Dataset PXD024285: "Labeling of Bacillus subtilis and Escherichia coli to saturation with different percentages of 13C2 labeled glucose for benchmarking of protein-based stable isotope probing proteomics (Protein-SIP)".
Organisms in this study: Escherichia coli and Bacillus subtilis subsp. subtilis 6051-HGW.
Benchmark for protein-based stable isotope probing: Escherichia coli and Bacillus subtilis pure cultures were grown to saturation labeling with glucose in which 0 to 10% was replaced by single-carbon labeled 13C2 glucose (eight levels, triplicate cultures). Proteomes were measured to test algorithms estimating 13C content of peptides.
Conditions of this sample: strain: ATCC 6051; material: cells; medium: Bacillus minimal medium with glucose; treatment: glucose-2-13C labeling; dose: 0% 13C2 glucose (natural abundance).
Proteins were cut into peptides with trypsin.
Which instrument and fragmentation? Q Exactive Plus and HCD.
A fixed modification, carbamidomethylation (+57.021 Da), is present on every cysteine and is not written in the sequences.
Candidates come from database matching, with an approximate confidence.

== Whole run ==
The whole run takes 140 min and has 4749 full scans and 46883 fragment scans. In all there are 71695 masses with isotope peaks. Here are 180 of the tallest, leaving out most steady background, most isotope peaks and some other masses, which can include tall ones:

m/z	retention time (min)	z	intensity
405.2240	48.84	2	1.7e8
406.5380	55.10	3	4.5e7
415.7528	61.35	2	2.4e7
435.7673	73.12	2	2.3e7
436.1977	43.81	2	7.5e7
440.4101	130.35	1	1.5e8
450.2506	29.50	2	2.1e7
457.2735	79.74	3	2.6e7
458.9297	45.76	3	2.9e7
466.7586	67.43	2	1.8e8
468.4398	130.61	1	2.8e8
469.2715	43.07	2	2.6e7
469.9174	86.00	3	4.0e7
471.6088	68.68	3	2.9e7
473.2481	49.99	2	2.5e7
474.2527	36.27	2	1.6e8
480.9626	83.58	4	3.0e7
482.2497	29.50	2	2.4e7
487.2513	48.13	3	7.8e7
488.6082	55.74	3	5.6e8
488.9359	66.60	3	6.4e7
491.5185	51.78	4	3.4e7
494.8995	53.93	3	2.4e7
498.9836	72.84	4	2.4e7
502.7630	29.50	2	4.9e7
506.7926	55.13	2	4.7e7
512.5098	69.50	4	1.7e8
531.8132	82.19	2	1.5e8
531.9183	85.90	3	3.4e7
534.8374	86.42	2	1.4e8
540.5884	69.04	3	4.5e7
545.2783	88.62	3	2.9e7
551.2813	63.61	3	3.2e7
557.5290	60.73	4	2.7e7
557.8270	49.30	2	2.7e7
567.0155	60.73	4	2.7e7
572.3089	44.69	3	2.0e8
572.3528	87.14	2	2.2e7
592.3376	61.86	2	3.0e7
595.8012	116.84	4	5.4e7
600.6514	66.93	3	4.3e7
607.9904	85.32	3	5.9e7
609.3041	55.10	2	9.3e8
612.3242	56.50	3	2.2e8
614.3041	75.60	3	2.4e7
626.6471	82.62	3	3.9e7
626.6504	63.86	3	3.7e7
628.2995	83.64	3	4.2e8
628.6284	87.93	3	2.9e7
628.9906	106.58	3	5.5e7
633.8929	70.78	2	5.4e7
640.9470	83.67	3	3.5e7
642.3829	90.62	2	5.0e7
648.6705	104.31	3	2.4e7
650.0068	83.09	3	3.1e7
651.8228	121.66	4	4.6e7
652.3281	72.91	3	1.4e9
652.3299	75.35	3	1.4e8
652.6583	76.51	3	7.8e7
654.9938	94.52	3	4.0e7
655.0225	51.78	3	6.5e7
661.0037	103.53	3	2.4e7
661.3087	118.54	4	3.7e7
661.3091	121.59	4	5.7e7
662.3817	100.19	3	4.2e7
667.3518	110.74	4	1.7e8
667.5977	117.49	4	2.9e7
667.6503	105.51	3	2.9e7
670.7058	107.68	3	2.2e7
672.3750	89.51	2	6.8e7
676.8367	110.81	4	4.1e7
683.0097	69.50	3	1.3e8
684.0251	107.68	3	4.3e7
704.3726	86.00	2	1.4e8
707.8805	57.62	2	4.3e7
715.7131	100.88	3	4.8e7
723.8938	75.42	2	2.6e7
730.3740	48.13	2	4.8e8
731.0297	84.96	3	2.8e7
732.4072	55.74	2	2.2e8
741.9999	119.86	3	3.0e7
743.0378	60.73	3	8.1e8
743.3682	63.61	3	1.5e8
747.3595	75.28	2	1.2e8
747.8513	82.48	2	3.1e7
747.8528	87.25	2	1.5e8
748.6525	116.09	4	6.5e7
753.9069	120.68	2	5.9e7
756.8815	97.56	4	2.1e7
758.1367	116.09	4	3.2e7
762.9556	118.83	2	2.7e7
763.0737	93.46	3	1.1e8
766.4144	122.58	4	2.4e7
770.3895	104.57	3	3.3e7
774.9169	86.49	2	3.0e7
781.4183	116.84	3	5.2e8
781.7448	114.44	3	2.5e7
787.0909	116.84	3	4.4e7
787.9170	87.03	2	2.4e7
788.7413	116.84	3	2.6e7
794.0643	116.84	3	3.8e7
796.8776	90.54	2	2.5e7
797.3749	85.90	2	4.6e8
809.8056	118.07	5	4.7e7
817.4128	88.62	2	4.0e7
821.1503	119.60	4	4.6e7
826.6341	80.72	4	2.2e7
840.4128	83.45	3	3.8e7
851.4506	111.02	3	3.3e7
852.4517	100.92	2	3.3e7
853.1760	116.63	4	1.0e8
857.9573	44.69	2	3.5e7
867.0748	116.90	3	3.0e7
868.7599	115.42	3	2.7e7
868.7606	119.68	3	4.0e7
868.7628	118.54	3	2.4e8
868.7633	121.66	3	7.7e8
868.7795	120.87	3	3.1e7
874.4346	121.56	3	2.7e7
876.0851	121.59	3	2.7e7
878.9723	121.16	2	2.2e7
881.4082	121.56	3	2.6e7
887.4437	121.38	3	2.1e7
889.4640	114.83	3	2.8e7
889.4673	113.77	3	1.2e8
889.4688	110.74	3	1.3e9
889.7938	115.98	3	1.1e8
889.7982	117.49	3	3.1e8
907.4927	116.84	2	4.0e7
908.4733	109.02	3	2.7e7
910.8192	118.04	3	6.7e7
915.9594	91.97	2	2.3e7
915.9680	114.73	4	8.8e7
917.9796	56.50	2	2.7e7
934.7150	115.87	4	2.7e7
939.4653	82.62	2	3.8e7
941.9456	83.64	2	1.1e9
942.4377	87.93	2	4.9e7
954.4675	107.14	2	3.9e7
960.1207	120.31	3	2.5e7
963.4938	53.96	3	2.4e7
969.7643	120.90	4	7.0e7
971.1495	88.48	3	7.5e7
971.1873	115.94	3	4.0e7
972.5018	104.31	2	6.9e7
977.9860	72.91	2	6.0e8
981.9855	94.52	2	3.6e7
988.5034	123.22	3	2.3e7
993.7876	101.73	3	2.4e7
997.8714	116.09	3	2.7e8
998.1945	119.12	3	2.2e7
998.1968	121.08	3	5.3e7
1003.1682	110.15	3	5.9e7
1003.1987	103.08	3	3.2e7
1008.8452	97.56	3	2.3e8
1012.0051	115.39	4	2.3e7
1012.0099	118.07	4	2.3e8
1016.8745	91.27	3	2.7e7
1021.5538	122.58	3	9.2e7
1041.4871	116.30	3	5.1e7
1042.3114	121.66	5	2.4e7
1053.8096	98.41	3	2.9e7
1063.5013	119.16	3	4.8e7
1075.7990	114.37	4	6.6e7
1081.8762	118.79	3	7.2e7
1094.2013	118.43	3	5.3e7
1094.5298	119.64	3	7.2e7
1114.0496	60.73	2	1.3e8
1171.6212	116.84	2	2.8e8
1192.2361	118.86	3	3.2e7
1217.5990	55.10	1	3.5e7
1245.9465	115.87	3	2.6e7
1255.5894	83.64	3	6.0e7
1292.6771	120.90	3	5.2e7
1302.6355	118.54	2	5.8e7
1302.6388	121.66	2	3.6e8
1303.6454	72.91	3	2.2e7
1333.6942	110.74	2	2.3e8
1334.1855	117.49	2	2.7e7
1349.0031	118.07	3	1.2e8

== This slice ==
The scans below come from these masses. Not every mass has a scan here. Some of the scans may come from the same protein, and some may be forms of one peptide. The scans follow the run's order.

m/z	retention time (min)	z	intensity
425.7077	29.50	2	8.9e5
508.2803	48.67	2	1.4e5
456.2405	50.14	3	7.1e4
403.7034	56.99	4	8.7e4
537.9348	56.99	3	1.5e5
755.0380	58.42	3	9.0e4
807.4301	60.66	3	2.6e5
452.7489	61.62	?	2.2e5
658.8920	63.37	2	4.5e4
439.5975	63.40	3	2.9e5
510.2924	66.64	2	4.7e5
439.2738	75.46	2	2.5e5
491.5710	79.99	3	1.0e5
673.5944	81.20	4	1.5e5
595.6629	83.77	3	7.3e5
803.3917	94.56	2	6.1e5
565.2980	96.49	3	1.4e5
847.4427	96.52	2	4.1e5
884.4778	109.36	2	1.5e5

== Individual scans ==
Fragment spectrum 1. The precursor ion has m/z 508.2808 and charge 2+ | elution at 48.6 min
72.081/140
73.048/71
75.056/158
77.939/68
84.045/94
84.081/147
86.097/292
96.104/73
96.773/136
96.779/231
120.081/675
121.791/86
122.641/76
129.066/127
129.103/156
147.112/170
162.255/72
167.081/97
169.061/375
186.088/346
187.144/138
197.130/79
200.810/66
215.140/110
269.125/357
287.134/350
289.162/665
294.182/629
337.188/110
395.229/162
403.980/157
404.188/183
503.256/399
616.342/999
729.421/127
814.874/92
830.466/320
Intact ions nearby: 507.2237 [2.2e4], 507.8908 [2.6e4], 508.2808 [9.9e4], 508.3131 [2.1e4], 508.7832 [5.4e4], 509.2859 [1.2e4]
Top candidate: GQTIIVDGGR
How sure: 0.99
Next best: none
Assignments:
m/z 289.162: y3
m/z 404.188: y4
m/z 503.256: y5
m/z 616.342: y6
m/z 729.421: y7
m/z 830.466: y8
m/z 186.088: b2
m/z 287.134: b3
m/z 169.061: b2-NH3
m/z 269.125: b3-H2O
m/z 187.144: int TI-CO
m/z 215.140: int TI
m/z 72.081: imm V
m/z 84.045: imm Q-NH3
m/z 86.097: imm L/I

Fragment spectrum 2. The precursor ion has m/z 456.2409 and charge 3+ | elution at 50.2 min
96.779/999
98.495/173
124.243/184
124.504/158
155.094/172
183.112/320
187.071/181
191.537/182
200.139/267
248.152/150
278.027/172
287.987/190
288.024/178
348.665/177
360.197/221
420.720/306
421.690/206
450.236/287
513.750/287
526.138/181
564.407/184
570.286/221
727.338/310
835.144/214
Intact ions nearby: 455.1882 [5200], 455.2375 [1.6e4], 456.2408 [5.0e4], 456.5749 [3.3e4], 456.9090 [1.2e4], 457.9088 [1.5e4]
Top candidate: QVIADLTEHGQR
How sure: 0.90
Next best: none
Assignments:
m/z 360.197: y3
m/z 727.338: y6
m/z 420.720: y7 2+
m/z 513.750: y9 2+
m/z 570.286: y10 2+
m/z 200.139: a2
m/z 450.236: precursor-H2O 3+

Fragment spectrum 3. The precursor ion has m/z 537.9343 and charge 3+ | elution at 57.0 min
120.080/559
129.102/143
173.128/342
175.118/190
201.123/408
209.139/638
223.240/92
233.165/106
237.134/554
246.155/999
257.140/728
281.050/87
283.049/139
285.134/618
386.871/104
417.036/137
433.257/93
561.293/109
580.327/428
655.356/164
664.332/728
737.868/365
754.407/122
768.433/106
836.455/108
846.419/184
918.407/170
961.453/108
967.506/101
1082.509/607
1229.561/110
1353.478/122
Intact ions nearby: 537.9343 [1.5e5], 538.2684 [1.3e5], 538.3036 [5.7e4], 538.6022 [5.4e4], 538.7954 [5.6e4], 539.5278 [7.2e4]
Top candidate: HFPNREDLLEDAR
How sure: 0.90
Next best: none
Assignments:
m/z 175.118: y1
m/z 246.155: y2
m/z 664.332: y11 2+
m/z 737.868: y12 2+
m/z 285.134: b2
m/z 257.140: a2
m/z 120.080: imm F

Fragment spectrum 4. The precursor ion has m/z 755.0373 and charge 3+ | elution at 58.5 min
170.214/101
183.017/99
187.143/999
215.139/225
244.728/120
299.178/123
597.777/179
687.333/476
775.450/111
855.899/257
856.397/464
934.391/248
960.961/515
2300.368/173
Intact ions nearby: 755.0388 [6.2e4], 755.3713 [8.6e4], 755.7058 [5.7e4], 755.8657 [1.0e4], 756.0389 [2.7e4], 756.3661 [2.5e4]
Top candidate: TIQPLPVHTNEVSCPEEGQK
How sure: 0.90
Next best: none
Assignments:
m/z 687.333: y6
m/z 934.391: y8
m/z 855.899: y15 2+
m/z 960.961: y17 2+
m/z 215.139: b2
m/z 187.143: a2
m/z 856.397: y15 2+ 13C

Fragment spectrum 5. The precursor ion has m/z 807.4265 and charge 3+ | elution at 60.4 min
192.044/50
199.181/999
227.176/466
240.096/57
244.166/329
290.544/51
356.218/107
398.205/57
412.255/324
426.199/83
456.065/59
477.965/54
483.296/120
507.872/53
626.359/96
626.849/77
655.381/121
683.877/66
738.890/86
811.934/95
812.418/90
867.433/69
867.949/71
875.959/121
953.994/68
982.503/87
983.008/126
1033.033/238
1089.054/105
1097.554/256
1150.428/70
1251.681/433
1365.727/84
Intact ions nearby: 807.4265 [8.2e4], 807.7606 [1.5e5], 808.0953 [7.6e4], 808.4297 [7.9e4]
Top candidate: LIETGGVQEQNPEELKTAAPAPK
How sure: 0.99
Next best: none
Assignments:
m/z 244.166: y2
m/z 412.255: y4
m/z 483.296: y5
m/z 655.381: y7
m/z 1251.681: y12
m/z 626.359: y12 2+
m/z 1365.727: y13
m/z 811.934: y15 2+
m/z 875.959: y16 2+
m/z 953.994: y18 2+
m/z 982.503: y19 2+
m/z 1033.033: y20 2+
m/z 1097.554: y21 2+
m/z 227.176: b2
m/z 356.218: b3
m/z 1089.054: b21 2+
m/z 738.890: y14-NH3 2+
m/z 867.433: y16-NH3 2+
m/z 199.181: a2
m/z 983.008: y19 2+ 13C

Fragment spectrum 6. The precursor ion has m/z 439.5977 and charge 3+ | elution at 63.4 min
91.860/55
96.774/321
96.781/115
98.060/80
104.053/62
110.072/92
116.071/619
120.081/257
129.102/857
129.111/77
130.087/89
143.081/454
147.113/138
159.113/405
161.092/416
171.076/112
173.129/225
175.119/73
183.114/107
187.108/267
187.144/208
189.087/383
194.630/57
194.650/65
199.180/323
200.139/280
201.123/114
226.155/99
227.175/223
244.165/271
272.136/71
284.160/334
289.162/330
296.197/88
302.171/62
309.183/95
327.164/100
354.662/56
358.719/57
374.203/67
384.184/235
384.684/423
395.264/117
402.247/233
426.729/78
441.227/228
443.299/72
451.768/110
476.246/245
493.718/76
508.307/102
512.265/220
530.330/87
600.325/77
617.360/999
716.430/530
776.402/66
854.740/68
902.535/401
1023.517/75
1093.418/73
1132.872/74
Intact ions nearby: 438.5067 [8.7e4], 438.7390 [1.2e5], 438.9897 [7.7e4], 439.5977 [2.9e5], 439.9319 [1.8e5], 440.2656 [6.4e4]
Top candidate: STLLSVVSSAKPK
How sure: 0.99
Next best: none
Assignments:
m/z 147.113: y1
m/z 244.165: y2
m/z 443.299: y4
m/z 530.330: y5
m/z 617.360: y6
m/z 309.183: y6 2+
m/z 716.430: y7
m/z 358.719: y7 2+
m/z 902.535: y9
m/z 451.768: y9 2+
m/z 508.307: y10 2+
m/z 189.087: b2
m/z 302.171: b3
m/z 129.102: y1-H2O
m/z 130.087: y1-NH3
m/z 226.155: y2-H2O
m/z 171.076: b2-H2O
m/z 284.160: b3-H2O
m/z 161.092: a2
m/z 374.203: int SSAK

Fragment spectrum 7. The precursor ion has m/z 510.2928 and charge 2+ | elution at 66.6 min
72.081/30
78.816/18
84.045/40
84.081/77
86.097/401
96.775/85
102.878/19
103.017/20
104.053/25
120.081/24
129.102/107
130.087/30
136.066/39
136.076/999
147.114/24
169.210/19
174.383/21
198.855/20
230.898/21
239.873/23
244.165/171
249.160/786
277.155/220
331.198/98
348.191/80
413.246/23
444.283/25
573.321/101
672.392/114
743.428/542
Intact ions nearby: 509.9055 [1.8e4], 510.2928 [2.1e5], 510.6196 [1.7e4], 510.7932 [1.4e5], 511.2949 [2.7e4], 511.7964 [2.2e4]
Top candidate: YLAVELSPK
How sure: 0.99
Next best: none
Assignments:
m/z 147.114: y1
m/z 244.165: y2
m/z 331.198: y3
m/z 444.283: y4
m/z 573.321: y5
m/z 672.392: y6
m/z 743.428: y7
m/z 277.155: b2
m/z 348.191: b3
m/z 129.102: y1-H2O
m/z 130.087: y1-NH3
m/z 249.160: a2
m/z 72.081: imm V
m/z 84.045: imm E-H2O
m/z 84.081: imm K-NH3
m/z 86.097: imm L/I
m/z 136.076: imm Y

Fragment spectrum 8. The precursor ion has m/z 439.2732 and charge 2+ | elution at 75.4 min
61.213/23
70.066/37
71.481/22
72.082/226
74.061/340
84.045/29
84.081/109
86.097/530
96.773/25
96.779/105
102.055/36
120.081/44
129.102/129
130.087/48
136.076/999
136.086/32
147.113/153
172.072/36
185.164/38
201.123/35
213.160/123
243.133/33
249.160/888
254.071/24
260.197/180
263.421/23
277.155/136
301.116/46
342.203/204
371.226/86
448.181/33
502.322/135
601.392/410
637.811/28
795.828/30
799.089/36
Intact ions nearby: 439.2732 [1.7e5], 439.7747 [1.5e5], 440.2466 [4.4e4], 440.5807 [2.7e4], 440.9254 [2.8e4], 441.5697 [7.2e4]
Top candidate: YIVLELK
How sure: 0.95
Next best: none
Assignments:
m/z 147.113: y1
m/z 260.197: y2
m/z 502.322: y4
m/z 601.392: y5
m/z 277.155: b2
m/z 129.102: y1-H2O
m/z 130.087: y1-NH3
m/z 371.226: y3-H2O
m/z 249.160: a2
m/z 185.164: int IV-CO
m/z 213.160: int IV
m/z 243.133: int LE
m/z 342.203: int VLE
m/z 72.082: imm V
m/z 84.045: imm E-H2O
m/z 84.081: imm K-NH3
m/z 86.097: imm L/I
m/z 102.055: imm E
m/z 136.076: imm Y

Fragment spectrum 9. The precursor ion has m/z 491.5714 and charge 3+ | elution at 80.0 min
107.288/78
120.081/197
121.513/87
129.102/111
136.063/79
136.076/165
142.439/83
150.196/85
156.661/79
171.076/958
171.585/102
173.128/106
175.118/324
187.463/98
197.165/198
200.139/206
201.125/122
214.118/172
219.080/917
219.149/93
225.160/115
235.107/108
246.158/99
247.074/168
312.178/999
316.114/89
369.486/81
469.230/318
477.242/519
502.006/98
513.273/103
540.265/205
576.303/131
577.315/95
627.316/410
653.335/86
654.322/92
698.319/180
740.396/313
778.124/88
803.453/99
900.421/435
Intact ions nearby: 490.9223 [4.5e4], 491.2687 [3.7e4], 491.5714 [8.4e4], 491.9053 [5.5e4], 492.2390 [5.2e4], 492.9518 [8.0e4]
Top candidate: DMVNLCLSLDHR
How sure: 0.99
Next best: none
Assignments:
m/z 175.118: y1
m/z 312.178: y2
m/z 627.316: y5
m/z 740.396: y6
m/z 900.421: y7
m/z 247.074: b2
m/z 219.080: a2

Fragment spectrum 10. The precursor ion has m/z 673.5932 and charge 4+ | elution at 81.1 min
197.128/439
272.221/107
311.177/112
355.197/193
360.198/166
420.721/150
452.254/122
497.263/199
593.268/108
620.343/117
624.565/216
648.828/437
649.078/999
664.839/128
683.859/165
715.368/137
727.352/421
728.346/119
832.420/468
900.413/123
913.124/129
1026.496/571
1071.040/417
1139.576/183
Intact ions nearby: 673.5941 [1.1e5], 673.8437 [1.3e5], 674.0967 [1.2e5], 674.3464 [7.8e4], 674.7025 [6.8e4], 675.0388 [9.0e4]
Compared with scan 2, this peptide measures about 1324.64 Da heavier. The peaks in common include scan 2's y3, y6 and y7 2+.
Top candidate: VPPGTVVTDDDTKQVIADLTEHGQR
How sure: 0.90
Next best: none
Assignments:
m/z 360.198: y3
m/z 497.263: y4
m/z 727.352: y6
m/z 420.721: y7 2+
m/z 1026.496: y9
m/z 1139.576: y10
m/z 683.859: y12 2+
m/z 1071.040: y19 2+
m/z 832.420: y23 3+
m/z 624.565: y23 4+
m/z 648.828: y24 4+
m/z 197.128: b2
m/z 452.254: b5
m/z 355.197: int PGTV
m/z 649.078: y24 4+ 13C

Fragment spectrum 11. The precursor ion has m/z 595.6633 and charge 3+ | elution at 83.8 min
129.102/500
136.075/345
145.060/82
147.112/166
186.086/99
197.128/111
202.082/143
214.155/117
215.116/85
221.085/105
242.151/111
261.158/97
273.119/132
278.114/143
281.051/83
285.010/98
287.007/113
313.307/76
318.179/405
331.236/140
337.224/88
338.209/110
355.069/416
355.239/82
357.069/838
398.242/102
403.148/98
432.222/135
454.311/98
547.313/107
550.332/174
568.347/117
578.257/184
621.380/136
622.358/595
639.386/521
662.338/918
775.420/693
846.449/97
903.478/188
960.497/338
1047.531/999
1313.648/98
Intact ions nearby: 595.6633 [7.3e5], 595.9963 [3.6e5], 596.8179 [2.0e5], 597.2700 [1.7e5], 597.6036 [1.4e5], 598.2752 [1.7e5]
Top candidate: QIIVNAVSGGAIDTDALK
How sure: 0.99
Next best: none
Assignments:
m/z 147.112: y1
m/z 331.236: y3
m/z 547.313: y5
m/z 662.338: y6
m/z 775.420: y7
m/z 846.449: y8
m/z 903.478: y9
m/z 960.497: y10
m/z 1047.531: y11
m/z 242.151: b2
m/z 355.239: b3
m/z 454.311: b4
m/z 568.347: b5
m/z 639.386: b6
m/z 129.102: y1-H2O
m/z 1313.648: y14-H2O
m/z 337.224: b3-H2O
m/z 338.209: b3-NH3
m/z 550.332: b5-H2O
m/z 621.380: b6-H2O
m/z 622.358: b6-NH3
m/z 214.155: a2
m/z 145.060: int SG
m/z 186.086: int NA
m/z 202.082: int SGG
m/z 273.119: int SGGA
m/z 398.242: int IVNA
m/z 403.148: int DTDA

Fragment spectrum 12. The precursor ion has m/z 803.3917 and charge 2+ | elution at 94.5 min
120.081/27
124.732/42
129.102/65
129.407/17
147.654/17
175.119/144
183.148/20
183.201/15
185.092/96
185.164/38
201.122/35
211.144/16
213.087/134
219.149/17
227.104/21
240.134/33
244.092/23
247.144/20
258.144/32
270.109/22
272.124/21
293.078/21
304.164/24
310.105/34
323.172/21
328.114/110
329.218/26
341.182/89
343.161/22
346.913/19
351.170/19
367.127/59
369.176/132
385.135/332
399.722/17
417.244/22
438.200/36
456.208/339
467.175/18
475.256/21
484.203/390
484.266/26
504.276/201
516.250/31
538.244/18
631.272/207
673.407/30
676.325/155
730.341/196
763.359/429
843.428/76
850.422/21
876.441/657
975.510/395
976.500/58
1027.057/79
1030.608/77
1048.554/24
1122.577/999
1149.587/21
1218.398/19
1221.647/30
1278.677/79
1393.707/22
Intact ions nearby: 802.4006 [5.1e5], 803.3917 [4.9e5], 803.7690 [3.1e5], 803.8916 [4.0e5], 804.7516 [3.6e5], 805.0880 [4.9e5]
Top candidate: DPDGVFVLSGDSLER
How sure: 0.99
Next best: none
Assignments:
m/z 175.119: y1
m/z 304.164: y2
m/z 417.244: y3
m/z 504.276: y4
m/z 676.325: y6
m/z 763.359: y7
m/z 876.441: y8
m/z 975.510: y9
m/z 1122.577: y10
m/z 1221.647: y11
m/z 1278.677: y12
m/z 1393.707: y13
m/z 213.087: b2
m/z 328.114: b3
m/z 385.135: b4
m/z 484.203: b5
m/z 631.272: b6
m/z 730.341: b7
m/z 843.428: b8
m/z 310.105: b3-H2O
m/z 367.127: b4-H2O
m/z 185.092: a2
m/z 456.208: a5
m/z 201.122: int LS
m/z 219.149: int VF-CO
m/z 240.134: int LSG-H2O
m/z 247.144: int VF
m/z 258.144: int LSG
m/z 270.109: int PDG
m/z 272.124: int DGV
m/z 369.176: int PDGV
m/z 120.081: imm F

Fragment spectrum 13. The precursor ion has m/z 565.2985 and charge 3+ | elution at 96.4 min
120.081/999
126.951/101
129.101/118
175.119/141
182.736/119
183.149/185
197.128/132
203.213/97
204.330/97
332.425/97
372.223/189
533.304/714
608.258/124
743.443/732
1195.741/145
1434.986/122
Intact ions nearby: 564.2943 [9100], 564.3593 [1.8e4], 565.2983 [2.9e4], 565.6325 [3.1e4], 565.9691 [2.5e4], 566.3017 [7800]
Top candidate: LTDDYPVFPISAVTR
How sure: 0.90
Next best: none
Assignments:
m/z 175.119: y1
m/z 533.304: y5
m/z 743.443: y7
m/z 372.223: y7 2+
m/z 608.258: b5
m/z 197.128: b2-H2O
m/z 120.081: imm F

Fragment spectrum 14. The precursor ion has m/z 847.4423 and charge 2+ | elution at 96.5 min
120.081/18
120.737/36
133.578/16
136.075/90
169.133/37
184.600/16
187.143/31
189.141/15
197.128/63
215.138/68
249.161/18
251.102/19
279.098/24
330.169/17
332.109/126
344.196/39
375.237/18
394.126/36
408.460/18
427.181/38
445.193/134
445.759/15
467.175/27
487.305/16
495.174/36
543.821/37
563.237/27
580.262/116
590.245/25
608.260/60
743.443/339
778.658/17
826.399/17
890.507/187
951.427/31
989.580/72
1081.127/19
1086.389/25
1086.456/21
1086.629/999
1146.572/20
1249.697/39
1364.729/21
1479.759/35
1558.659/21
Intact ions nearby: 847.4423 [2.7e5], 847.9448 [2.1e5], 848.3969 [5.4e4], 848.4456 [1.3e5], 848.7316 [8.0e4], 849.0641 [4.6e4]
Top candidate: LTDDYPVFPISAVTR
How sure: 0.99
Next best: none
Assignments:
m/z 375.237: y3
m/z 743.443: y7
m/z 890.507: y8
m/z 445.759: y8 2+
m/z 989.580: y9
m/z 1086.629: y10
m/z 543.821: y10 2+
m/z 1249.697: y11
m/z 1364.729: y12
m/z 1479.759: y13
m/z 215.138: b2
m/z 330.169: b3
m/z 445.193: b4
m/z 608.260: b5
m/z 197.128: b2-H2O
m/z 427.181: b4-H2O
m/z 590.245: b5-H2O
m/z 187.143: a2
m/z 580.262: a5
m/z 251.102: int DY-CO
m/z 279.098: int DY
m/z 332.109: int TDD
m/z 344.196: int PVF
m/z 394.126: int DDY
m/z 495.174: int TDDY
m/z 120.081: imm F
m/z 136.075: imm Y

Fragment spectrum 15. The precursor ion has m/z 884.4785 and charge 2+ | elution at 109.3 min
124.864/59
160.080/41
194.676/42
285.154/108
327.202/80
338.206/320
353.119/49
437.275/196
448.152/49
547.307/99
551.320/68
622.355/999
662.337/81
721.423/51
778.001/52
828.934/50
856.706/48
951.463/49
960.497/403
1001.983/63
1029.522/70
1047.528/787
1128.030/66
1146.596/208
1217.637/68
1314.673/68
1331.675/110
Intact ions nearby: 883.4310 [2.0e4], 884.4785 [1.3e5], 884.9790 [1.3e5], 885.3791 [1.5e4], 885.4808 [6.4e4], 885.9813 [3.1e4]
Compared with scan 11, this peptide measures about 17.03 Da lighter. The peaks in common include scan 11's y5, y6, y10 and y11. Moved by the same mass: that scan's b3 to 338.206, b4 to 437.275, b5 to 551.320, b6 to 622.355.
Top candidate: (-17.03)-QIIVNAVSGGAIDTDALK
How sure: 0.90
Next best: none
Assignments:
m/z 547.307: y5
m/z 662.337: y6
m/z 960.497: y10
m/z 1047.528: y11
m/z 1146.596: y12
m/z 1217.637: y13
m/z 1331.675: y14
m/z 338.206: b3
m/z 437.275: b4
m/z 551.320: b5
m/z 622.355: b6
m/z 721.423: b7
m/z 1029.522: y11-H2O
m/z 285.154: int VNA
m/z 327.202: int IVN

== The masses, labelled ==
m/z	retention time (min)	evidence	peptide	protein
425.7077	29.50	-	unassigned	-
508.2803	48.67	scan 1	GQTIIVDGGR	fabL
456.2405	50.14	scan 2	QVIADLTEHGQR	obg
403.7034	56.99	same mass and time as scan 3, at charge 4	HFPNREDLLEDAR	fabL
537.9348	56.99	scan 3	HFPNREDLLEDAR	fabL
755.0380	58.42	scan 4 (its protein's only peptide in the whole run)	TIQPLPVHTNEVSCPEEGQK	bioW (rests on one peptide)
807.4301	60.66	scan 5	LIETGGVQEQNPEELKTAAPAPK	bfmBB
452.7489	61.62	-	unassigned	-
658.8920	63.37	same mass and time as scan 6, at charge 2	STLLSVVSSAKPK	obg
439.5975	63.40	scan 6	STLLSVVSSAKPK	obg
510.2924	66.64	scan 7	YLAVELSPK	fabL
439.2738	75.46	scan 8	YIVLELK	obg
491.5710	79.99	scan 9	DMVNLCLSLDHR	bfmBB
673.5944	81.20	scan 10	VPPGTVVTDDDTKQVIADLTEHGQR	obg
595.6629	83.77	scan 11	QIIVNAVSGGAIDTDALK	fabL
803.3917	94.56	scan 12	DPDGVFVLSGDSLER	obg
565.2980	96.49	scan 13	LTDDYPVFPISAVTR	obg
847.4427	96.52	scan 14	LTDDYPVFPISAVTR	obg
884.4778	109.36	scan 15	(-17.03)-QIIVNAVSGGAIDTDALK	fabL

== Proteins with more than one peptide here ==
- Scans 1, 3, 7, 11 and 15: 4 peptides of Enoyl-[acyl-carrier-protein] reductase [NADPH] FabL (fabL, P71079). These scans cover residues 167-206 and 237-246 of its 250 residues.
- Scans 2, 6, 8, 10, 12, 13 and 14: 6 peptides of GTPase Obg (obg, P20964). These scans cover residues 89-113, 150-156, 172-184, 300-314 and 363-377 of its 428 residues.
- Scans 5 and 9: 2 peptides of Lipoamide acyltransferase component of branched-chain alpha-keto acid dehydrogenase complex (bfmBB, P37942). These scans cover residues 152-174 and 385-396 of its 424 residues.